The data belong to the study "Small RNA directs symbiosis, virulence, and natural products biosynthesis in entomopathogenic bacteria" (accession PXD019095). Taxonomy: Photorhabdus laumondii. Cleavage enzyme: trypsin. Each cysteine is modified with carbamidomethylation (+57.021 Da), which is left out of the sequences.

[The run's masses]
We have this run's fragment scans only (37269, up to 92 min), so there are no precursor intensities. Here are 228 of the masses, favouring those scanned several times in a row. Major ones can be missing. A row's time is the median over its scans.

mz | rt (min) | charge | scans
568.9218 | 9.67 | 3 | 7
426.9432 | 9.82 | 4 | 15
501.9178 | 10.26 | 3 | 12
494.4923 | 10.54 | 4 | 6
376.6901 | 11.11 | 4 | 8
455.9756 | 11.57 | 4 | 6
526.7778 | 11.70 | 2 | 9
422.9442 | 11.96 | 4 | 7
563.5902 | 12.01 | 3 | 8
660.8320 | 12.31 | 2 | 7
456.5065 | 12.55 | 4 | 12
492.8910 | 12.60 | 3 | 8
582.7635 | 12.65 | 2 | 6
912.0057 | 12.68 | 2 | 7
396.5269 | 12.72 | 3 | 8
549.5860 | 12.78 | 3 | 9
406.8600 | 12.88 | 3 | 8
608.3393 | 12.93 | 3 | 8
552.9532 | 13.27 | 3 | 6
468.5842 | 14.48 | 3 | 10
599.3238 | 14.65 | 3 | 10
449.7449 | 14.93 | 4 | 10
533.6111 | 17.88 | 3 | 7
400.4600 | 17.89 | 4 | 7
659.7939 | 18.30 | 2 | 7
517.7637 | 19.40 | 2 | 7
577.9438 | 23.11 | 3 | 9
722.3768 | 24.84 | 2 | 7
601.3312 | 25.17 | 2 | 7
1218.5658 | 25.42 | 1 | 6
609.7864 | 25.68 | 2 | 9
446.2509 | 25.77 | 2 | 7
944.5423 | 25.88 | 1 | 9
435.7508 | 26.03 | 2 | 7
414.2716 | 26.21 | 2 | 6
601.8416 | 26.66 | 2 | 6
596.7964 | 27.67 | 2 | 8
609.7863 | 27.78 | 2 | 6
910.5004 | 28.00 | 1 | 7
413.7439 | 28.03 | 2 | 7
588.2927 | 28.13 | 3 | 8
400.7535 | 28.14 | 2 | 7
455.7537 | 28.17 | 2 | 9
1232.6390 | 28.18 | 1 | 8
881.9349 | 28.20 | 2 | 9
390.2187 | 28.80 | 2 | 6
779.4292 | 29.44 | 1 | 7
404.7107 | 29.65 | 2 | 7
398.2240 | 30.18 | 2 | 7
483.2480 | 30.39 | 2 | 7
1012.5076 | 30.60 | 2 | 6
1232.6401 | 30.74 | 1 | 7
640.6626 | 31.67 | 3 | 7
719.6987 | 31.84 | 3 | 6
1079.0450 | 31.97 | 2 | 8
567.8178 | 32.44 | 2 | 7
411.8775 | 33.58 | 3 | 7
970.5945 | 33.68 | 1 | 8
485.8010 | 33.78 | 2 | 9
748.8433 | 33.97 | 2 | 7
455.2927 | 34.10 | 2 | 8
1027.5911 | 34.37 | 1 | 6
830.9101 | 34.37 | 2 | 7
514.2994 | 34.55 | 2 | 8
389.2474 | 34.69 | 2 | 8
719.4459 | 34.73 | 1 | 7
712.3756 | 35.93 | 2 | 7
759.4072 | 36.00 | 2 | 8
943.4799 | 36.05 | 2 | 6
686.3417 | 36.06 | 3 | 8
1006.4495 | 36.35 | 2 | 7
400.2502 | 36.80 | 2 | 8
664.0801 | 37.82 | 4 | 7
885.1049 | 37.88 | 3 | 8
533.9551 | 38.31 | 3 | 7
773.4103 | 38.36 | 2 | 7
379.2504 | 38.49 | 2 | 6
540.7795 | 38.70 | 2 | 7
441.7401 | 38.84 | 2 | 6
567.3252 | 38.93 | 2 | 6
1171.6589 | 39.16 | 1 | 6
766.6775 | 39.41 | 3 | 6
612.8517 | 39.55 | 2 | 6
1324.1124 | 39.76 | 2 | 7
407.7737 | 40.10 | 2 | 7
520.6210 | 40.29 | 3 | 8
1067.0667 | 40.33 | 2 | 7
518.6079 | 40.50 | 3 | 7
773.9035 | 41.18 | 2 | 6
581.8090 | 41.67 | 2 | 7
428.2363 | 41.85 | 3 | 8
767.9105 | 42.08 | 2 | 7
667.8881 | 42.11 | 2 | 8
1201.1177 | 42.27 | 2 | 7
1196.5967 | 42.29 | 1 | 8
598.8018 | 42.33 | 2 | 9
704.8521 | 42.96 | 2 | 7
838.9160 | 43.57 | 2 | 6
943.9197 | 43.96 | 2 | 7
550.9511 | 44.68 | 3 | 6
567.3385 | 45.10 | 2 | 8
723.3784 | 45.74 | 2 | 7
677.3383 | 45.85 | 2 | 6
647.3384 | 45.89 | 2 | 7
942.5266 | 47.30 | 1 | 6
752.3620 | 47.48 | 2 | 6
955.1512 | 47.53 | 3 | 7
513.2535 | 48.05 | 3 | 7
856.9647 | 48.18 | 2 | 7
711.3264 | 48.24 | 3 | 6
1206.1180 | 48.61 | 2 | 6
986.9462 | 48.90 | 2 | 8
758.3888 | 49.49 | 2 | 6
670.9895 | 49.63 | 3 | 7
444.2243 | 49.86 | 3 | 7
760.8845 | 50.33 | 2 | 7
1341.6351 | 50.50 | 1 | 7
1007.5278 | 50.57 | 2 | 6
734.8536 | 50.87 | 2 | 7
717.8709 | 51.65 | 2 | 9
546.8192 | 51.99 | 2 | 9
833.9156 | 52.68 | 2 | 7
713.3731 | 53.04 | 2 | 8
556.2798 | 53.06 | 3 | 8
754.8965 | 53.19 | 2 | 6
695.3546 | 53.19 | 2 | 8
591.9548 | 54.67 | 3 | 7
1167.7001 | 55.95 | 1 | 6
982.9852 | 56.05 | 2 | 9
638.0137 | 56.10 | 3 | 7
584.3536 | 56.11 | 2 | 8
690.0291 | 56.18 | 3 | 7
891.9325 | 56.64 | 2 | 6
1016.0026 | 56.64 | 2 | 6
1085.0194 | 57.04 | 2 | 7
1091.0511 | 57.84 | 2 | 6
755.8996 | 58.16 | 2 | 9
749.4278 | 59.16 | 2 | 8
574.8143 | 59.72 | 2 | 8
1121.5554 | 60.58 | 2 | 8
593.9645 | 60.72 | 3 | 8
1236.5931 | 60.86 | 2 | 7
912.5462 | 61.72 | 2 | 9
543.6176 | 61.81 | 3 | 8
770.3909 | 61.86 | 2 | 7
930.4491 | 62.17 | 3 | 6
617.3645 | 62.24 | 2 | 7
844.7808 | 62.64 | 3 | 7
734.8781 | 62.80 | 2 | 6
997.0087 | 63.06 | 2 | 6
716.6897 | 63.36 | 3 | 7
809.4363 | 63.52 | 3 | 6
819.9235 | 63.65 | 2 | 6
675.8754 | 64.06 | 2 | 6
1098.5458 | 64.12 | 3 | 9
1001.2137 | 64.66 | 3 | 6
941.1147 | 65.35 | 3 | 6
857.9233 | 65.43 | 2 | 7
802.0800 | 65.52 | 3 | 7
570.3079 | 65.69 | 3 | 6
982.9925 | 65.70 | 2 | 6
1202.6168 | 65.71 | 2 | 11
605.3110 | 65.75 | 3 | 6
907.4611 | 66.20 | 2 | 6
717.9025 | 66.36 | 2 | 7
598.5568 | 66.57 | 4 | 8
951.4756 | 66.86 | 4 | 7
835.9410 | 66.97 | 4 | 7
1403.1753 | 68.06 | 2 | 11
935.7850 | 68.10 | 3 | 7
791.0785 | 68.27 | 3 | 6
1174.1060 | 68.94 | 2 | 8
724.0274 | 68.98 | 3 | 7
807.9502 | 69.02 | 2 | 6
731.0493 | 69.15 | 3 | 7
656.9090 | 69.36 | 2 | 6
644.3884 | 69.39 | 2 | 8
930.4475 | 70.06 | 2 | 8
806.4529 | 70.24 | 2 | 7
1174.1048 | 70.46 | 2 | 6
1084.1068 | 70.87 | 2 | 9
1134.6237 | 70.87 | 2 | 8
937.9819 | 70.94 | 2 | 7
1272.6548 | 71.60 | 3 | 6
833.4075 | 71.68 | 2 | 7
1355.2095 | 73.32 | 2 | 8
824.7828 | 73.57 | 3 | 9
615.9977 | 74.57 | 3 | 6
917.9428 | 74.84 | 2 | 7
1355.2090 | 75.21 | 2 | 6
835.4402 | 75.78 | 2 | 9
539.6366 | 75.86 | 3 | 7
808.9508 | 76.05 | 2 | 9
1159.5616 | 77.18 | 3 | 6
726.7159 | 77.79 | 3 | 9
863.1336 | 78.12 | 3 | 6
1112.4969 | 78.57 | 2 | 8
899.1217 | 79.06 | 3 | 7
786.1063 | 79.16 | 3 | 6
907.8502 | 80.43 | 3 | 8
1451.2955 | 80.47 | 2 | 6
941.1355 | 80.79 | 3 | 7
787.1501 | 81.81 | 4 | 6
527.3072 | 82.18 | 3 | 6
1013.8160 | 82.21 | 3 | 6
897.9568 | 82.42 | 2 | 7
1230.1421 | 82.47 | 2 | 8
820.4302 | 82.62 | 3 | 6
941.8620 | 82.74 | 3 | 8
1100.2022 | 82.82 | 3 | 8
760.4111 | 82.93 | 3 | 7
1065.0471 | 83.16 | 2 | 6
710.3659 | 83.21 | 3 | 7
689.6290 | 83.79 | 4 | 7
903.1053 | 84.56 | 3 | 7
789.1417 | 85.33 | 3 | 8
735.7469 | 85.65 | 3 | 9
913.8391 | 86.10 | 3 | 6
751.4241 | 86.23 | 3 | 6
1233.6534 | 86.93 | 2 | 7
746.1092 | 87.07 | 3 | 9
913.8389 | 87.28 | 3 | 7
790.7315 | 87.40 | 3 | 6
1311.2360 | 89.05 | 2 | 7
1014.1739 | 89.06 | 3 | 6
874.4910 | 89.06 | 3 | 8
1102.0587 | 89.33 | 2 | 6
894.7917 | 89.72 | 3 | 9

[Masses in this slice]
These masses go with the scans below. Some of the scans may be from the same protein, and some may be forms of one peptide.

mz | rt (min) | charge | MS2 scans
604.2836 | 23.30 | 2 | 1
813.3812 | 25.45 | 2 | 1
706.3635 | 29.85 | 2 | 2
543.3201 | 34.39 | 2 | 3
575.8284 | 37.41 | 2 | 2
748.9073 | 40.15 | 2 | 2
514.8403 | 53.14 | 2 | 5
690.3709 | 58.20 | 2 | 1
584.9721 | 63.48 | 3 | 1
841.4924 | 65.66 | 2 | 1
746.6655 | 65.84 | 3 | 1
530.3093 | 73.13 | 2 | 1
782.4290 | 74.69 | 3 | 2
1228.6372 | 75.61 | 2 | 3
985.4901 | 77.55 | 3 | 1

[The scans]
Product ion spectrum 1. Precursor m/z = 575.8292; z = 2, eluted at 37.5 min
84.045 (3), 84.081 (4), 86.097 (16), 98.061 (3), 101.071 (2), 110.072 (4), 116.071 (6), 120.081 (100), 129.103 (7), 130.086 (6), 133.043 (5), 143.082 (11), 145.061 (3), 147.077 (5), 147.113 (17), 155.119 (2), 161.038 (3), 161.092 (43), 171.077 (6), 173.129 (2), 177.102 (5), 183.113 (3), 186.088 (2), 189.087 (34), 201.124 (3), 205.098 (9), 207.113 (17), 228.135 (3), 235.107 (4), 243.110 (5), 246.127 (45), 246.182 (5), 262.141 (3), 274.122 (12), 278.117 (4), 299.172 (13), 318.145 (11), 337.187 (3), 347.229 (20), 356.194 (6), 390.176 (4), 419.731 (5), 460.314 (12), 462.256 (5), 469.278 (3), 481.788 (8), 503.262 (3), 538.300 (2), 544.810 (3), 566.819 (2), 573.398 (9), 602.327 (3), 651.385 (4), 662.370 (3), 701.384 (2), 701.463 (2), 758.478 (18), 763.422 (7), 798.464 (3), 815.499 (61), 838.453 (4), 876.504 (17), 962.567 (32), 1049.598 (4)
Proposed sequence: TSFGGQIITVK
P(correct): 99%
Marked peaks:
m/z 147.113: y1
m/z 246.182: y2
m/z 347.229: y3
m/z 460.314: y4
m/z 573.398: y5
m/z 701.463: y6
m/z 758.478: y7
m/z 815.499: y8
m/z 962.567: y9
m/z 481.788: y9++
m/z 1049.598: y10
m/z 189.087: b2
m/z 129.103: y1-H2O
m/z 130.086: y1-NH3
m/z 171.077: b2-H2O
m/z 318.145: b3-H2O
m/z 161.092: a2
m/z 566.819: parent-H2O++
m/z 173.129: internal TV-CO
m/z 177.102: internal FG-CO
m/z 183.113: internal TV-H2O
m/z 186.088: internal GQ
m/z 201.124: internal TV
m/z 205.098: internal FG
m/z 207.113: internal SF-CO
m/z 235.107: internal SF
m/z 243.110: internal GGQ
m/z 299.172: internal GQI
m/z 356.194: internal GGQI
m/z 390.176: internal FGGQ
m/z 84.045: imm. Q-NH3
m/z 84.081: imm. K-NH3
m/z 86.097: imm. L/I
m/z 101.071: imm. Q
m/z 120.081: imm. F

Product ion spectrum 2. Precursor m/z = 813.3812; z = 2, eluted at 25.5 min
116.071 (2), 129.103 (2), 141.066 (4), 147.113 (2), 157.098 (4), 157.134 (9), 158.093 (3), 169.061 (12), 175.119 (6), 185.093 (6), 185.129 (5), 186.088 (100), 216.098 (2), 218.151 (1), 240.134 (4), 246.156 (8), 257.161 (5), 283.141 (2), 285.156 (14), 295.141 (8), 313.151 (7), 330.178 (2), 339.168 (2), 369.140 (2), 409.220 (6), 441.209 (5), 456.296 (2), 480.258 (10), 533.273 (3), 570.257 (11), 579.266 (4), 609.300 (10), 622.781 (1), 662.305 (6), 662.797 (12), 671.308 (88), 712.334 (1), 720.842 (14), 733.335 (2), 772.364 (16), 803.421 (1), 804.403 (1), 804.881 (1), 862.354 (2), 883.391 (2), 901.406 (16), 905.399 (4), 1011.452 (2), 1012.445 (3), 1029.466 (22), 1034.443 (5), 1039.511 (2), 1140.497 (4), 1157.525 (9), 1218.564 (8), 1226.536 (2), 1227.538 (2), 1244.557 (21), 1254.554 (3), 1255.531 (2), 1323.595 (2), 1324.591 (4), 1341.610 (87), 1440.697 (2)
Proposed sequence: ANVPSQQEYEAYAR
P(correct): 99%
Marked peaks:
m/z 175.119: y1
m/z 246.156: y2
m/z 409.220: y3
m/z 480.258: y4
m/z 609.300: y5
m/z 772.364: y6
m/z 901.406: y7
m/z 1029.466: y8
m/z 1157.525: y9
m/z 579.266: y9++
m/z 1244.557: y10
m/z 622.781: y10++
m/z 1341.610: y11
m/z 671.308: y11++
m/z 720.842: y12++
m/z 186.088: b2
m/z 285.156: b3
m/z 883.391: y7-H2O
m/z 1011.452: y8-H2O
m/z 1012.445: y8-NH3
m/z 1140.497: y9-NH3
m/z 570.257: y9-H2O++
m/z 1226.536: y10-H2O
m/z 1227.538: y10-NH3
m/z 1323.595: y11-H2O
m/z 1324.591: y11-NH3
m/z 662.305: y11-H2O++
m/z 662.797: y11-NH3++
m/z 712.334: y12-NH3++
m/z 169.061: b2-NH3
m/z 158.093: a2
m/z 257.161: a3
m/z 157.098: internal PS-CO
m/z 185.093: internal PS
m/z 216.098: internal SQ
m/z 295.141: internal PSQ-H2O
m/z 313.151: internal PSQ
m/z 441.209: internal PSQQ

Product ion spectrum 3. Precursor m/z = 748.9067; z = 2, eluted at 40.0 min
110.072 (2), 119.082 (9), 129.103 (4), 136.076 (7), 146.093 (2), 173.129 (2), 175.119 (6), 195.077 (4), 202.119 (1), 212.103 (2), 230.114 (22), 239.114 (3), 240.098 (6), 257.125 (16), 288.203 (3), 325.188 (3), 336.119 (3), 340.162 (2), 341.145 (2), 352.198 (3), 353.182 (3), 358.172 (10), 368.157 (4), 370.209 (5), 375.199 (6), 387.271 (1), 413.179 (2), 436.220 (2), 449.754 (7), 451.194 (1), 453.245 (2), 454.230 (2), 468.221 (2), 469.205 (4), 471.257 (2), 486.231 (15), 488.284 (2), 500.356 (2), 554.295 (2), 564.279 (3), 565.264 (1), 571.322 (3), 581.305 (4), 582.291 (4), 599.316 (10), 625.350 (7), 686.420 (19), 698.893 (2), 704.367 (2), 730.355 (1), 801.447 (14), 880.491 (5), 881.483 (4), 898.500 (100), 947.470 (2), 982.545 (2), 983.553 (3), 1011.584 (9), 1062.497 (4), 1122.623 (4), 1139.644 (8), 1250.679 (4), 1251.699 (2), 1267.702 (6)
Proposed sequence: TQQQLPN(+0.98)GELVLR
P(correct): 99%
Marked peaks:
m/z 175.119: y1
m/z 288.203: y2
m/z 387.271: y3
m/z 500.356: y4
m/z 686.420: y6
m/z 801.447: y7
m/z 898.500: y8
m/z 449.754: y8++
m/z 1011.584: y9
m/z 1139.644: y10
m/z 1267.702: y11
m/z 230.114: b2
m/z 358.172: b3
m/z 486.231: b4
m/z 599.316: b5
m/z 880.491: y8-H2O
m/z 1122.623: y10-NH3
m/z 1250.679: y11-NH3
m/z 625.350: y11-H2O++
m/z 212.103: b2-H2O
m/z 340.162: b3-H2O
m/z 341.145: b3-NH3
m/z 468.221: b4-H2O
m/z 469.205: b4-NH3
m/z 581.305: b5-H2O
m/z 582.291: b5-NH3
m/z 202.119: a2
m/z 571.322: a5
m/z 257.125: internal QQ
m/z 370.209: internal QQL
m/z 454.230: internal QLPN(+0.98)
m/z 881.483: y8-H2O iso1
m/z 1251.699: y11-NH3 iso1

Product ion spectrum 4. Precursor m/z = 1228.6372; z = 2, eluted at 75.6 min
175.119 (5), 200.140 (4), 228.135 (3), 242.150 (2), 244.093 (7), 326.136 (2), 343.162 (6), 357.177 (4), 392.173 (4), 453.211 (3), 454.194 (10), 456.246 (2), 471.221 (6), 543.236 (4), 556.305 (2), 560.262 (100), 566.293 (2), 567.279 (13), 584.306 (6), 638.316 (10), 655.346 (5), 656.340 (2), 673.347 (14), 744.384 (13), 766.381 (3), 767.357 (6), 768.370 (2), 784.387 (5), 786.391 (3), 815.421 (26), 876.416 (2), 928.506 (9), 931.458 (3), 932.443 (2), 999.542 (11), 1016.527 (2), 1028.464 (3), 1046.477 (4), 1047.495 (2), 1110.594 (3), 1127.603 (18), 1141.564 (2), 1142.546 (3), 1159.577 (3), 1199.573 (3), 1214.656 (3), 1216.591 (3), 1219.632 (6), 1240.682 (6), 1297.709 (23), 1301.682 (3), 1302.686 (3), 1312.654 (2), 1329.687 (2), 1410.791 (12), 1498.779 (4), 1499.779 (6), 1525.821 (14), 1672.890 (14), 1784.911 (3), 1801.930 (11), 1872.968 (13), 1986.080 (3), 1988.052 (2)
Proposed sequence: QVDQLAEFDLGIQAIAAIPAGCR
P(correct): 99%
Marked peaks:
m/z 175.119: y1
m/z 392.173: y3
m/z 560.262: y5
m/z 673.347: y6
m/z 744.384: y7
m/z 815.421: y8
m/z 928.506: y9
m/z 999.542: y10
m/z 1127.603: y11
m/z 1240.682: y12
m/z 1297.709: y13
m/z 1410.791: y14
m/z 1525.821: y15
m/z 1672.890: y16
m/z 1801.930: y17
m/z 1872.968: y18
m/z 228.135: b2
m/z 343.162: b3
m/z 471.221: b4
m/z 584.306: b5
m/z 655.346: b6
m/z 784.387: b7
m/z 931.458: b8
m/z 1046.477: b9
m/z 1159.577: b10
m/z 1216.591: b11
m/z 543.236: y5-NH3
m/z 1784.911: y17-NH3
m/z 326.136: b3-NH3
m/z 453.211: b4-H2O
m/z 454.194: b4-NH3
m/z 566.293: b5-H2O
m/z 567.279: b5-NH3
m/z 638.316: b6-NH3
m/z 766.381: b7-H2O
m/z 767.357: b7-NH3
m/z 1028.464: b9-H2O
m/z 1141.564: b10-H2O
m/z 1142.546: b10-NH3
m/z 1199.573: b11-NH3
m/z 1312.654: b12-NH3
m/z 200.140: a2
m/z 556.305: a5
m/z 1219.632: parent-H2O++
m/z 242.150: internal QL
m/z 244.093: internal DQ
m/z 357.177: internal DQL
m/z 456.246: internal VDQL
m/z 656.340: b6 iso1
m/z 768.370: b7-NH3 iso1
m/z 1047.495: b9 iso1

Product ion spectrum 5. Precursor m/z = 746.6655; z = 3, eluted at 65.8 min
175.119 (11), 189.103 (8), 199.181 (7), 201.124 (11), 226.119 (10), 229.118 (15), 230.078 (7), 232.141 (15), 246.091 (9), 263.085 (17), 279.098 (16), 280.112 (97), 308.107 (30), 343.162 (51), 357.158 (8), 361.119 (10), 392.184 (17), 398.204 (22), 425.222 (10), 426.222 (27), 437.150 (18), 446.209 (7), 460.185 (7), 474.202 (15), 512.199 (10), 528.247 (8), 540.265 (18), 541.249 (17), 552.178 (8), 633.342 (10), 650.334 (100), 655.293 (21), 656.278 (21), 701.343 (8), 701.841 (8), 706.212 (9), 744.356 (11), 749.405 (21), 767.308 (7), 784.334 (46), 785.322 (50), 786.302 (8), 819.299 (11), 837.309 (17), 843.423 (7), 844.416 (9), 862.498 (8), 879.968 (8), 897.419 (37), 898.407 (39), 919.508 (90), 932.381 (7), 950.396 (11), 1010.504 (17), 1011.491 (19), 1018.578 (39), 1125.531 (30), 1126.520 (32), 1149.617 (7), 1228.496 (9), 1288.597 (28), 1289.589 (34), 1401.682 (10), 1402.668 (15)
Proposed sequence: CFEDN(+0.98)GLLYDLLEDNGHGR
P(correct): 85%
Also possible: CFEDNGLLYDLLEDN(+0.98)GHGR (confidence 5%)
Marked peaks (top candidate):
m/z 175.119: y1
m/z 232.141: y2
m/z 426.222: y4
m/z 540.265: y5
m/z 655.293: y6
m/z 784.334: y7
m/z 897.419: y8
m/z 1010.504: y9
m/z 1125.531: y10
m/z 1288.597: y11
m/z 1401.682: y12
m/z 701.343: y12++
m/z 308.107: b2
m/z 437.150: b3
m/z 552.178: b4
m/z 837.309: b7
m/z 950.396: b8
m/z 1228.496: b10
m/z 767.308: y7-NH3
m/z 706.212: b6-H2O
m/z 819.299: b7-H2O
m/z 932.381: b8-H2O
m/z 280.112: a2
m/z 392.184: internal LYD
m/z 701.841: y12++ iso1
m/z 1011.491: y9 iso1
m/z 1126.520: y10 iso1
m/z 1289.589: y11 iso1
m/z 1402.668: y12 iso1

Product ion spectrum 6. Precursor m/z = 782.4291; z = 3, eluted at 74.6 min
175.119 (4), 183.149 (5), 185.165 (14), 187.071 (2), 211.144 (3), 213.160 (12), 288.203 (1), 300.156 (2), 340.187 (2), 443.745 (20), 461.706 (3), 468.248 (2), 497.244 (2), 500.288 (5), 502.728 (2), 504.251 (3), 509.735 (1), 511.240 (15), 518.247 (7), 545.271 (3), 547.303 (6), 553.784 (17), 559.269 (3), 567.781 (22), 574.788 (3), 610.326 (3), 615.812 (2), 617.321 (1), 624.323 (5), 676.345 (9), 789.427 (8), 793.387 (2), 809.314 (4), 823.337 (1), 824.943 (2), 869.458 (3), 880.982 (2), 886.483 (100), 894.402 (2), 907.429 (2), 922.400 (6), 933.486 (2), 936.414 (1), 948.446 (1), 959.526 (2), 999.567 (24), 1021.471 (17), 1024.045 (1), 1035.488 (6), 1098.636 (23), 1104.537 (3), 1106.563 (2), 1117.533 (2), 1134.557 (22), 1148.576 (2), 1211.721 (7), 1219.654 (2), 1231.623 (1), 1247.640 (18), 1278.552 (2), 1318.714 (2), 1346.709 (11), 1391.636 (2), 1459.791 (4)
Proposed sequence: VIVNDHNNNLLVLPLEQMLR selected as M+1
P(correct): 90%
Marked peaks:
m/z 175.119: y1
m/z 288.203: y2
m/z 547.303: y4
m/z 676.345: y5
m/z 789.427: y6
m/z 886.483: y7
m/z 443.745: y7++
m/z 999.567: y8
m/z 500.288: y8++
m/z 1098.636: y9
m/z 1211.721: y10
m/z 213.160: b2
m/z 869.458: y7-NH3
m/z 185.165: a2
m/z 183.149: internal LP-CO
m/z 211.144: internal LP
m/z 340.187: internal PLE
m/z 468.248: internal PLEQ

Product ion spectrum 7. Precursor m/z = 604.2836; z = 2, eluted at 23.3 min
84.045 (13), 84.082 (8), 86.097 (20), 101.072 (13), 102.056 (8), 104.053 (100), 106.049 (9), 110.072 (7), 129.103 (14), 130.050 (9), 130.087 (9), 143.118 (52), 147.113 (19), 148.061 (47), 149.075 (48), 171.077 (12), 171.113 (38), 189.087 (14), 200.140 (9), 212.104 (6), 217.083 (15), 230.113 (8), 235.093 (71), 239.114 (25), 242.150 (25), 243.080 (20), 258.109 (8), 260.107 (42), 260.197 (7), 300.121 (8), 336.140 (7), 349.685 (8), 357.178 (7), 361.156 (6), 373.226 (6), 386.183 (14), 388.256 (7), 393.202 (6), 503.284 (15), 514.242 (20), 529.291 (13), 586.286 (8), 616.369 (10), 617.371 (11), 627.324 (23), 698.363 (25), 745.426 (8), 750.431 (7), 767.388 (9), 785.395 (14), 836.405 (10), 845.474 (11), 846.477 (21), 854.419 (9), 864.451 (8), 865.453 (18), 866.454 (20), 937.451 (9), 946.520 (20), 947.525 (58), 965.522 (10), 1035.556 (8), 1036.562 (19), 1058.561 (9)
Proposed sequence: THFQLASSTSE
P(correct): 99%
Marked peaks:
m/z 148.061: y1
m/z 235.093: y2
m/z 336.140: y3
m/z 239.114: b2
m/z 386.183: b3
m/z 514.242: b4
m/z 627.324: b5
m/z 698.363: b6
m/z 349.685: b6++
m/z 785.395: b7
m/z 393.202: b7++
m/z 130.050: y1-H2O
m/z 217.083: y2-H2O
m/z 767.388: b7-H2O
m/z 854.419: b8-H2O
m/z 84.045: imm. E-H2O
m/z 86.097: imm. L/I
m/z 101.072: imm. Q
m/z 102.056: imm. E
m/z 110.072: imm. H

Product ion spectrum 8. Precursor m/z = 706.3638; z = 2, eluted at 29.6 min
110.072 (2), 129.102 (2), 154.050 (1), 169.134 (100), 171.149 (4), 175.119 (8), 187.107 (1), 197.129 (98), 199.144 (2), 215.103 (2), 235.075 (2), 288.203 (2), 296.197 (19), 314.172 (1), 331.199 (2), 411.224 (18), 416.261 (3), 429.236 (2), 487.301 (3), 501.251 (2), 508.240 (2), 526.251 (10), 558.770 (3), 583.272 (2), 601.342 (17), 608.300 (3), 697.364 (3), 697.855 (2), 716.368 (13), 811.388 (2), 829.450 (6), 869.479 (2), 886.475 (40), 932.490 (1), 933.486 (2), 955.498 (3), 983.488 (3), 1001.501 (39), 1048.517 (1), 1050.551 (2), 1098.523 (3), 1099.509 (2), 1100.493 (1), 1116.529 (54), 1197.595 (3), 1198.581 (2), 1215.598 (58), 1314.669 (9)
Proposed sequence: no confident match

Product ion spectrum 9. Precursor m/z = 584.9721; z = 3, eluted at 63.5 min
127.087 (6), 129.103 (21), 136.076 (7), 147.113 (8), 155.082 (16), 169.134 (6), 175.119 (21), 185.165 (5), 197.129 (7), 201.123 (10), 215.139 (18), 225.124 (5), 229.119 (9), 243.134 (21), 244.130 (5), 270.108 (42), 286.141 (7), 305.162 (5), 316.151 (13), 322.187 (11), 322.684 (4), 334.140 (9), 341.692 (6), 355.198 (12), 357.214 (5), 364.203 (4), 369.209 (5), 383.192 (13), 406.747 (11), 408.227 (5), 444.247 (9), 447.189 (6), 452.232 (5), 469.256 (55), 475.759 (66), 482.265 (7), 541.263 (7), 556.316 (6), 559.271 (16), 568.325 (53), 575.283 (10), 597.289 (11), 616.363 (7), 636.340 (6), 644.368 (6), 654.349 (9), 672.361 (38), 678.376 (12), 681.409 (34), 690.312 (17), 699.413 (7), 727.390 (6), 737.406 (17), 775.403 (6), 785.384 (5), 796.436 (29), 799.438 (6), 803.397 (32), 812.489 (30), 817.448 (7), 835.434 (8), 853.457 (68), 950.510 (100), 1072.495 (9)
Proposed sequence: IDKSDLMPGDLVFFR
P(correct): 99%
Marked peaks:
m/z 175.119: y1
m/z 322.187: y2
m/z 469.256: y3
m/z 568.325: y4
m/z 681.409: y5
m/z 796.436: y6
m/z 853.457: y7
m/z 950.510: y8
m/z 475.759: y8++
m/z 229.119: b2
m/z 357.214: b3
m/z 444.247: b4
m/z 559.271: b5
m/z 672.361: b6
m/z 803.397: b7
m/z 1072.495: b10
m/z 305.162: y2-NH3
m/z 452.232: y3-NH3
m/z 654.349: b6-H2O
m/z 785.384: b7-H2O
m/z 201.123: a2
m/z 644.368: a6
m/z 775.403: a7
m/z 127.087: internal PG-CO
m/z 155.082: internal PG
m/z 244.130: internal DK
m/z 270.108: internal PGD
m/z 286.141: internal GDL
m/z 316.151: internal SDL
m/z 383.192: internal PGDL
m/z 447.189: internal SDLM
m/z 482.265: internal PGDLV
Looks chimeric with: KPETLFTVAQEVFNK [z=3] - y1 147.113, b3 355.198, y3 408.227, y5 636.340, b7 817.448, y7 835.434

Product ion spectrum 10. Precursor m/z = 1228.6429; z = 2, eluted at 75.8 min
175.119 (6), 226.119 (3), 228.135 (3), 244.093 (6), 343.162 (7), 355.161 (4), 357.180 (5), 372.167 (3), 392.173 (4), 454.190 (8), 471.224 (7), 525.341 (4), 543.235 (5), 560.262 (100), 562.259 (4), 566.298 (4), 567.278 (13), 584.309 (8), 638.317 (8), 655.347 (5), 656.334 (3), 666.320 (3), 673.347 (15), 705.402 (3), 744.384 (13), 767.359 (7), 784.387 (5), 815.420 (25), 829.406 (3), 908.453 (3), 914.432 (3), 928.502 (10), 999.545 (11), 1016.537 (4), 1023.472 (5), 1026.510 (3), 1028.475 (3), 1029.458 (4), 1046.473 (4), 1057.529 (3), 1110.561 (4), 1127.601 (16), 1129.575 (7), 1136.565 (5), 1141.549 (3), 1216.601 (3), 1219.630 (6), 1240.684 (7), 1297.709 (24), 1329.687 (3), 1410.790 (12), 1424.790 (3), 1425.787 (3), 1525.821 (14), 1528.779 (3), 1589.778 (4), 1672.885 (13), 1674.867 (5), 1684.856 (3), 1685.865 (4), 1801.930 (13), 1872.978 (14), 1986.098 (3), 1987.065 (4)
Same precursor as scan 4 and at about the same time. Recurring here: that scan's y11, y12, y13, y14, y15, y16, y17 and y18.
Proposed sequence: QVDQLAEFDLGIQAIAAIPAGCR
P(correct): 90%
Marked peaks:
m/z 175.119: y1
m/z 392.173: y3
m/z 560.262: y5
m/z 673.347: y6
m/z 744.384: y7
m/z 815.420: y8
m/z 928.502: y9
m/z 999.545: y10
m/z 1127.601: y11
m/z 1240.684: y12
m/z 1297.709: y13
m/z 1410.790: y14
m/z 1525.821: y15
m/z 1672.885: y16
m/z 1801.930: y17
m/z 1872.978: y18
m/z 228.135: b2
m/z 343.162: b3
m/z 471.224: b4
m/z 584.309: b5
m/z 655.347: b6
m/z 784.387: b7
m/z 1046.473: b9
m/z 1216.601: b11
m/z 1329.687: b12
m/z 1528.779: b14
m/z 543.235: y5-NH3
m/z 454.190: b4-NH3
m/z 566.298: b5-H2O
m/z 567.278: b5-NH3
m/z 638.317: b6-NH3
m/z 767.359: b7-NH3
m/z 914.432: b8-NH3
m/z 1028.475: b9-H2O
m/z 1029.458: b9-NH3
m/z 1141.549: b10-H2O
m/z 1219.630: parent-H2O++
m/z 226.119: internal PAG
m/z 244.093: internal DQ
m/z 357.180: internal DQL

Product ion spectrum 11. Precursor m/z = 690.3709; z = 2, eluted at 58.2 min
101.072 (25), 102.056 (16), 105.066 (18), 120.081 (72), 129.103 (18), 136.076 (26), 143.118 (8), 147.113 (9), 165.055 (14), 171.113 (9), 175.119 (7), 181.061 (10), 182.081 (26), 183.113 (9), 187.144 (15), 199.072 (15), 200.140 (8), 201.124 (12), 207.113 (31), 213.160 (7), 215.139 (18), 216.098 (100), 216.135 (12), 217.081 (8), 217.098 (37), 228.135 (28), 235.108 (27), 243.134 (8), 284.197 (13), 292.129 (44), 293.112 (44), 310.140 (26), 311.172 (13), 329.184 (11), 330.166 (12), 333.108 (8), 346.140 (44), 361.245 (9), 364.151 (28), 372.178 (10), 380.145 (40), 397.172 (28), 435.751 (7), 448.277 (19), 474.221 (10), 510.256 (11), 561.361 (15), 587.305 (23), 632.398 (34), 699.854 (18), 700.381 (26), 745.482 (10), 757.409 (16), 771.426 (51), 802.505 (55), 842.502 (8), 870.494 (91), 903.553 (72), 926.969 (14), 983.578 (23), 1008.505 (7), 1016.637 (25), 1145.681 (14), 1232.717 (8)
Proposed sequence: SKEEILAVISQY
P(correct): 90%
Marked peaks:
m/z 182.081: y1
m/z 310.140: y2
m/z 397.172: y3
m/z 510.256: y4
m/z 216.135: b2
m/z 474.221: b4
m/z 587.305: b5
m/z 700.381: b6
m/z 771.426: b7
m/z 870.494: b8
m/z 435.751: b8++
m/z 983.578: b9
m/z 292.129: y2-H2O
m/z 293.112: y2-NH3
m/z 380.145: y3-NH3
m/z 842.502: a8
m/z 284.197: internal LAV
m/z 311.172: internal ISQ-H2O
m/z 329.184: internal ISQ
m/z 372.178: internal EEI
m/z 101.072: imm. Q
m/z 102.056: imm. E
m/z 136.076: imm. Y

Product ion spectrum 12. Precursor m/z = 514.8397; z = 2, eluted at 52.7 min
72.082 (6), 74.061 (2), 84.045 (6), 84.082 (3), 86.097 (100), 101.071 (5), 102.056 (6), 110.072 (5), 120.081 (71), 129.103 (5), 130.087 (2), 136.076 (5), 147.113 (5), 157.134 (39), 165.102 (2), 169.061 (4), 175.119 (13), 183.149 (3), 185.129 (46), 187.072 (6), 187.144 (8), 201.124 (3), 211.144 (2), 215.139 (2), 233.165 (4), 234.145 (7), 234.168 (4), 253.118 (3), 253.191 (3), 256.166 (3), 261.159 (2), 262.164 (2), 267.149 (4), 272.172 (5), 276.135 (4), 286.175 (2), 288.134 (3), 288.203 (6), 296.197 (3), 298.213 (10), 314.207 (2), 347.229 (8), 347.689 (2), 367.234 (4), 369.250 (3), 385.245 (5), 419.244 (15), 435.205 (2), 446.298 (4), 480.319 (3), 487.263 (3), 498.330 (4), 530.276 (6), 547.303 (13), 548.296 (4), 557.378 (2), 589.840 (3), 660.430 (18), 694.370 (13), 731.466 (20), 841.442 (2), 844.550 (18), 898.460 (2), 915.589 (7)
Proposed sequence: LALALTVISK
P(correct): 99%
Marked peaks:
m/z 147.113: y1
m/z 234.145: y2
m/z 347.229: y3
m/z 446.298: y4
m/z 660.430: y6
m/z 731.466: y7
m/z 844.550: y8
m/z 915.589: y9
m/z 185.129: b2
m/z 298.213: b3
m/z 369.250: b4
m/z 129.103: y1-H2O
m/z 130.087: y1-NH3
m/z 157.134: a2
m/z 187.144: internal LT-CO
m/z 201.124: internal TV
m/z 215.139: internal LT
m/z 256.166: internal ALA
m/z 286.175: internal ALT
m/z 296.197: internal LTV-H2O
m/z 314.207: internal LTV
m/z 385.245: internal ALTV
m/z 72.082: imm. V
m/z 74.061: imm. T
m/z 84.082: imm. K-NH3
m/z 86.097: imm. L/I

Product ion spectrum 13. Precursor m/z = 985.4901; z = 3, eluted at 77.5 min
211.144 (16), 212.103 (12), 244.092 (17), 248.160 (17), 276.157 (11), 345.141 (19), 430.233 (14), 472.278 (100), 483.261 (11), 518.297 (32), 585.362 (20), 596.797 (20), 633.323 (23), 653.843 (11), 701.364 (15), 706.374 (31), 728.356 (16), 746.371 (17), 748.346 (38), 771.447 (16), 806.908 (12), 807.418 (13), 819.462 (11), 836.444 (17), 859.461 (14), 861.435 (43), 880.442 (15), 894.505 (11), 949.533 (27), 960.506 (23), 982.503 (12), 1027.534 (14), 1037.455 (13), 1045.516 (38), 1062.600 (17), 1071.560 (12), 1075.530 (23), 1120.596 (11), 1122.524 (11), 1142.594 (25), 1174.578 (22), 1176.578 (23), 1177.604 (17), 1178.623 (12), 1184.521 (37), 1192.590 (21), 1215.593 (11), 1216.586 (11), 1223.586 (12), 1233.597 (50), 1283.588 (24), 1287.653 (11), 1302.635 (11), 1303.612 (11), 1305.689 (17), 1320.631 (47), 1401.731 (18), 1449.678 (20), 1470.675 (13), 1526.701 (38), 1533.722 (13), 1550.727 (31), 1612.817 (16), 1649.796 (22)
Proposed sequence: QASTISSAIADFIVTESGTDVLDDGNVTK
P(correct): 99%
Marked peaks:
m/z 248.160: y2
m/z 518.297: y5
m/z 633.323: y6
m/z 748.346: y7
m/z 861.435: y8
m/z 960.506: y9
m/z 1075.530: y10
m/z 1176.578: y11
m/z 1233.597: y12
m/z 1320.631: y13
m/z 1449.678: y14
m/z 1550.727: y15
m/z 1649.796: y16
m/z 746.371: b8
m/z 859.461: b9
m/z 1045.516: b11
m/z 1192.590: b12
m/z 1215.593: y12-H2O
m/z 1216.586: y12-NH3
m/z 1302.635: y13-H2O
m/z 1303.612: y13-NH3
m/z 483.261: b5-H2O
m/z 728.356: b8-H2O
m/z 1174.578: b12-H2O
m/z 1287.653: b13-H2O

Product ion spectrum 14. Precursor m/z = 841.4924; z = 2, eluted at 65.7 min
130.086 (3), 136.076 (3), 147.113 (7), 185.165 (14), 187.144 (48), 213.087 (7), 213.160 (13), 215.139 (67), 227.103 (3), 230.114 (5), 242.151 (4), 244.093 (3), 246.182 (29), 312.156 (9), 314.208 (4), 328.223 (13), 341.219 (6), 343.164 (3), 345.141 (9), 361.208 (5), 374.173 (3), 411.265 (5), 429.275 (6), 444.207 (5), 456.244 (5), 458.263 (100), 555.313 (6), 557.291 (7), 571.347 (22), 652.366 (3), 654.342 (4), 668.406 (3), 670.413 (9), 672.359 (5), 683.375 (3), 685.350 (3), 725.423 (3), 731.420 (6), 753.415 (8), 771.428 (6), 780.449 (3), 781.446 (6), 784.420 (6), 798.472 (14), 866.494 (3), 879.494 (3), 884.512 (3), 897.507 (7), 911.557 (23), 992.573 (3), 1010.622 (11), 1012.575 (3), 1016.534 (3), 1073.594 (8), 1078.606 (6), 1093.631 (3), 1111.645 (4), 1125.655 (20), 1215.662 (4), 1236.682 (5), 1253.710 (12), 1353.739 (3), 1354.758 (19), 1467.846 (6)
Proposed sequence: TLLTQDVIQVIPDVK
P(correct): 99%
Marked peaks:
m/z 147.113: y1
m/z 246.182: y2
m/z 361.208: y3
m/z 458.263: y4
m/z 571.347: y5
m/z 670.413: y6
m/z 798.472: y7
m/z 911.557: y8
m/z 1010.622: y9
m/z 1125.655: y10
m/z 1253.710: y11
m/z 1354.758: y12
m/z 1467.846: y13
m/z 215.139: b2
m/z 328.223: b3
m/z 429.275: b4
m/z 672.359: b6
m/z 771.428: b7
m/z 884.512: b8
m/z 1012.575: b9
m/z 1111.645: b10
m/z 130.086: y1-NH3
m/z 781.446: y7-NH3
m/z 1236.682: y11-NH3
m/z 725.423: y13-H2O++
m/z 411.265: b4-H2O
m/z 654.342: b6-H2O
m/z 753.415: b7-H2O
m/z 866.494: b8-H2O
m/z 1093.631: b10-H2O
m/z 187.144: a2
m/z 185.165: internal VI-CO
m/z 213.087: internal PD
m/z 213.160: internal VI
m/z 230.114: internal TQ
m/z 242.151: internal IQ
m/z 244.093: internal QD
m/z 312.156: internal PDV
m/z 341.219: internal VIQ
m/z 343.164: internal QDV
m/z 345.141: internal TQD
m/z 444.207: internal TQDV
m/z 456.244: internal QDVI

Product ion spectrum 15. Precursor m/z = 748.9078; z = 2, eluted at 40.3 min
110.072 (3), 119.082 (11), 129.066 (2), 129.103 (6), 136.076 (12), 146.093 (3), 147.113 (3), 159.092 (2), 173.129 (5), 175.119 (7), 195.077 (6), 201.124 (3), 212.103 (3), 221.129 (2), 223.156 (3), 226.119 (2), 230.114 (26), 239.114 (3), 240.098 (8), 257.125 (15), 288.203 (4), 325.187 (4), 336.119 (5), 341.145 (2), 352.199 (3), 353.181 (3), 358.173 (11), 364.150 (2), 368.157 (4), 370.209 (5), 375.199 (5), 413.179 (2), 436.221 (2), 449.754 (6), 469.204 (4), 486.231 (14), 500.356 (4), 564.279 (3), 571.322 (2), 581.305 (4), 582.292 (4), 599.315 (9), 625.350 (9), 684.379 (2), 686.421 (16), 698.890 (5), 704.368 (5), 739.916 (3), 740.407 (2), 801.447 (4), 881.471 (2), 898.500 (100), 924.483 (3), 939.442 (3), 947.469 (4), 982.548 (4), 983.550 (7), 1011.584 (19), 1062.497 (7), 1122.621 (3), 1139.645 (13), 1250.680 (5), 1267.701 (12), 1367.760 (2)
The same precursor as scan 3 and at about the same time. The peaks in common include scan 3's y4, y6, y7, y8, y8++, y9, y10 and y11.
Proposed sequence: TQQQLPN(+0.98)GELVLR
P(correct): 99%
Marked peaks:
m/z 175.119: y1
m/z 288.203: y2
m/z 500.356: y4
m/z 686.421: y6
m/z 801.447: y7
m/z 898.500: y8
m/z 449.754: y8++
m/z 1011.584: y9
m/z 1139.645: y10
m/z 1267.701: y11
m/z 230.114: b2
m/z 358.173: b3
m/z 486.231: b4
m/z 599.315: b5
m/z 881.471: y8-NH3
m/z 1122.621: y10-NH3
m/z 1250.680: y11-NH3
m/z 625.350: y11-H2O++
m/z 212.103: b2-H2O
m/z 341.145: b3-NH3
m/z 469.204: b4-NH3
m/z 581.305: b5-H2O
m/z 582.292: b5-NH3
m/z 571.322: a5
m/z 257.125: internal QQ
m/z 370.209: internal QQL

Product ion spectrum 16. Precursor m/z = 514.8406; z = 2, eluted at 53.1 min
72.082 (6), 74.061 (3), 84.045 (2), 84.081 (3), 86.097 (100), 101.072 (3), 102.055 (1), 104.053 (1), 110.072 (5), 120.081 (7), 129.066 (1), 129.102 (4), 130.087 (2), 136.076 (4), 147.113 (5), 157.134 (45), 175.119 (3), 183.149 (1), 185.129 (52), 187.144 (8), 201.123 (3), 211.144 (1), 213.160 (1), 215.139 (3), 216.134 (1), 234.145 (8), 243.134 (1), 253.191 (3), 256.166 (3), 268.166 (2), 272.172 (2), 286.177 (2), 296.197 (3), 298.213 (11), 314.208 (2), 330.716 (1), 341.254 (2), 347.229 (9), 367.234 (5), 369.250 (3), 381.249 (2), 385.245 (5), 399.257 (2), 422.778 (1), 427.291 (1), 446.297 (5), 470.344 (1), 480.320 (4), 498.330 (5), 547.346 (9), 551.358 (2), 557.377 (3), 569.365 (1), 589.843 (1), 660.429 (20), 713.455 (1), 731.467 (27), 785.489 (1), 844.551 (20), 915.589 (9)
The same precursor as scan 12 and at about the same time. Shared peaks include scan 12's y1, y2, y3, y4, y6, y7, y8 and y9.
Proposed sequence: LALALTVISK
P(correct): 99%
Marked peaks:
m/z 147.113: y1
m/z 234.145: y2
m/z 347.229: y3
m/z 446.297: y4
m/z 547.346: y5
m/z 660.429: y6
m/z 330.716: y6++
m/z 731.467: y7
m/z 844.551: y8
m/z 422.778: y8++
m/z 915.589: y9
m/z 185.129: b2
m/z 298.213: b3
m/z 369.250: b4
m/z 129.102: y1-H2O
m/z 130.087: y1-NH3
m/z 216.134: y2-H2O
m/z 713.455: y7-H2O
m/z 157.134: a2
m/z 341.254: a4
m/z 187.144: internal LT-CO
m/z 201.123: internal TV
m/z 213.160: internal VI
m/z 215.139: internal LT
m/z 256.166: internal ALA
m/z 268.166: internal ALT-H2O
m/z 286.177: internal ALT
m/z 296.197: internal LTV-H2O
m/z 314.208: internal LTV
m/z 385.245: internal ALTV
m/z 399.257: internal LALT
m/z 427.291: internal LTVI
m/z 72.082: imm. V
m/z 74.061: imm. T
m/z 84.081: imm. K-NH3
m/z 86.097: imm. L/I

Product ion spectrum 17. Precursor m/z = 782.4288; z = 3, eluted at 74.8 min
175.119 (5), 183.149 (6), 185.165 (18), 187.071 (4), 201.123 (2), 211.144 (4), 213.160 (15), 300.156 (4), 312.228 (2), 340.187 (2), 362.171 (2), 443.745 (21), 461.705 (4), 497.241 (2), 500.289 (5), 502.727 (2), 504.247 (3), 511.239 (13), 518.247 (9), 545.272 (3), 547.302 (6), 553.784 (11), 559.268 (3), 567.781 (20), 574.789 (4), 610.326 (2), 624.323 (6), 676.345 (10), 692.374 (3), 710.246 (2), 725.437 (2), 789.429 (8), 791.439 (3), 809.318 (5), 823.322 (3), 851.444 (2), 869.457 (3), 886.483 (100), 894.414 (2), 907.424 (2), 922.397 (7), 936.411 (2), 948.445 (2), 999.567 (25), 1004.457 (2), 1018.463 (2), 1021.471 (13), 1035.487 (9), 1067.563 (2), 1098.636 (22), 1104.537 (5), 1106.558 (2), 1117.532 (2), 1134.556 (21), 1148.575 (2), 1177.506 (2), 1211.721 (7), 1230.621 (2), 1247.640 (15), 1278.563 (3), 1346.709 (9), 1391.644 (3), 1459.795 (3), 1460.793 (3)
Proposed sequence: VIVNDHNNNLLVLPLEQMLR selected as M+1
P(correct): 90%
Marked peaks:
m/z 175.119: y1
m/z 547.302: y4
m/z 676.345: y5
m/z 789.429: y6
m/z 886.483: y7
m/z 443.745: y7++
m/z 999.567: y8
m/z 500.289: y8++
m/z 1098.636: y9
m/z 1211.721: y10
m/z 213.160: b2
m/z 312.228: b3
m/z 869.457: y7-NH3
m/z 185.165: a2
m/z 183.149: internal LP-CO
m/z 211.144: internal LP
m/z 340.187: internal PLE

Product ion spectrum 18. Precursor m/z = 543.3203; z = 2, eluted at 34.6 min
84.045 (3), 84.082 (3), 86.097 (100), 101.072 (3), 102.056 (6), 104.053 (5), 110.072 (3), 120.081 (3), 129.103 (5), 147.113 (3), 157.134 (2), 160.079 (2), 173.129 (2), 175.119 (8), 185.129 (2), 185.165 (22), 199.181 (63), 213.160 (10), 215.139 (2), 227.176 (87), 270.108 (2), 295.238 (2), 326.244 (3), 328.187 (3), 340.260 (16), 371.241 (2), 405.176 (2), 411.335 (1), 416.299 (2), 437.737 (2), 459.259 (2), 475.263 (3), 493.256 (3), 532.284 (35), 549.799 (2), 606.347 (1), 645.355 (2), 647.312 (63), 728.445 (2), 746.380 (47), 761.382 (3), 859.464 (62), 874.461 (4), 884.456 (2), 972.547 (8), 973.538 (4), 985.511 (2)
Proposed sequence: ILLVDGGGSVR
P(correct): 99%
Marked peaks:
m/z 175.119: y1
m/z 475.263: y5
m/z 532.284: y6
m/z 647.312: y7
m/z 746.380: y8
m/z 859.464: y9
m/z 972.547: y10
m/z 227.176: b2
m/z 340.260: b3
m/z 199.181: a2
m/z 185.165: internal LV-CO
m/z 213.160: internal LV
m/z 326.244: internal LLV
m/z 328.187: internal LVD
m/z 86.097: imm. L/I
m/z 973.538: y10 iso1

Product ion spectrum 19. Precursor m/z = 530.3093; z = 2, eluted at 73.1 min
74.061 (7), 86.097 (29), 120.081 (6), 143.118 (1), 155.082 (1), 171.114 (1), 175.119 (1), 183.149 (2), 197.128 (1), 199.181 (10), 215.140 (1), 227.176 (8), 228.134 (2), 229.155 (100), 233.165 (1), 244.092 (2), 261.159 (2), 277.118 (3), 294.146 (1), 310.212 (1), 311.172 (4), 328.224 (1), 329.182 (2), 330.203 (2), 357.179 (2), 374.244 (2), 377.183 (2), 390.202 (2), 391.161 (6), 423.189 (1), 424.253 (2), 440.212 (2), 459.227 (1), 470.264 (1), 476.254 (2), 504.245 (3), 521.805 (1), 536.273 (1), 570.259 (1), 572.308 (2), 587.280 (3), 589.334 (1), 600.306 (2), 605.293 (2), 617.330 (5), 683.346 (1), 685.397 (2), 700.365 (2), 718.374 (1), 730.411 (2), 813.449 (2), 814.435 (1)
Proposed sequence: IDILTVTER
P(correct): 50%
Also possible: LARMVLEAR selected as M+1 (confidence 10%)
Marked peaks (top candidate):
m/z 175.119: y1
m/z 814.435: y7-NH3
m/z 521.805: parent-NH3++
m/z 74.061: imm. T
m/z 86.097: imm. L/I

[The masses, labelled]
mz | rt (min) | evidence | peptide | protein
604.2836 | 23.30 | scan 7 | THFQLASSTSE | yciA
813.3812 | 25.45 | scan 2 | ANVPSQQEYEAYAR | Phage tail protein (A0A6L9JNH5)
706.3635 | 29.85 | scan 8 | unlabelled | -
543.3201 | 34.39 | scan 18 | ILLVDGGGSVR | rraA
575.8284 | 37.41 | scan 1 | TSFGGQIITVK | rraA
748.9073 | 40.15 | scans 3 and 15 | TQQQLPN(+0.98)GELVLR | yciA
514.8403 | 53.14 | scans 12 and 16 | LALALTVISK | cmtB
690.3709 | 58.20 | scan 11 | SKEEILAVISQY | cmtB
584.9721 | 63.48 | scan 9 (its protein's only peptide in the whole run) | IDKSDLMPGDLVFFR | Endopeptidase (A0A6L9JLP3) (rests on one peptide)
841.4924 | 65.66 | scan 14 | TLLTQDVIQVIPDVK | cmtB
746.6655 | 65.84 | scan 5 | CFEDN(+0.98)GLLYDLLEDNGHGR (site uncertain) | rraA
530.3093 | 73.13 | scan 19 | IDILTVTER (uncertain) | Amino acid adenylation domain-containing protein (A0A6L9JQN1), if the peptide is right
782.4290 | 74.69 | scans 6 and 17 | VIVNDHNNNLLVLPLEQMLR selected as M+1 | hflK
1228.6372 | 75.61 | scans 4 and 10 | QVDQLAEFDLGIQAIAAIPAGCR | rraA
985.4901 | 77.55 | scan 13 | QASTISSAIADFIVTESGTDVLDDGNVTK | Phage tail protein (A0A6L9JNH5)

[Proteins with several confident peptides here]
- Scans 1, 4, 5, 10 and 18: 4 peptides of Regulator of ribonuclease activity A (rraA, Q7MYB9). These scans cover residues 30-70 and 98-120 of its 169 residues.
- Scans 2 and 13: 2 peptides of Phage tail protein (GPY51_10755, A0A6L9JNH5). These scans cover residues 16-29 and 51-79 of its 195 residues.
- Scans 3, 7 and 15: 2 peptides of Acyl-CoA thioester hydrolase YciA (yciA, A0A6L9JM09). These scans cover residues 2-14 and 133-143 of its 143 residues.
- Scans 11, 12, 14 and 16: 3 peptides of PTS mannitol transporter subunit IIA (cmtB, A0A6L9JJ96). These scans cover residues 4-18, 76-85 and 136-147 of its 147 residues.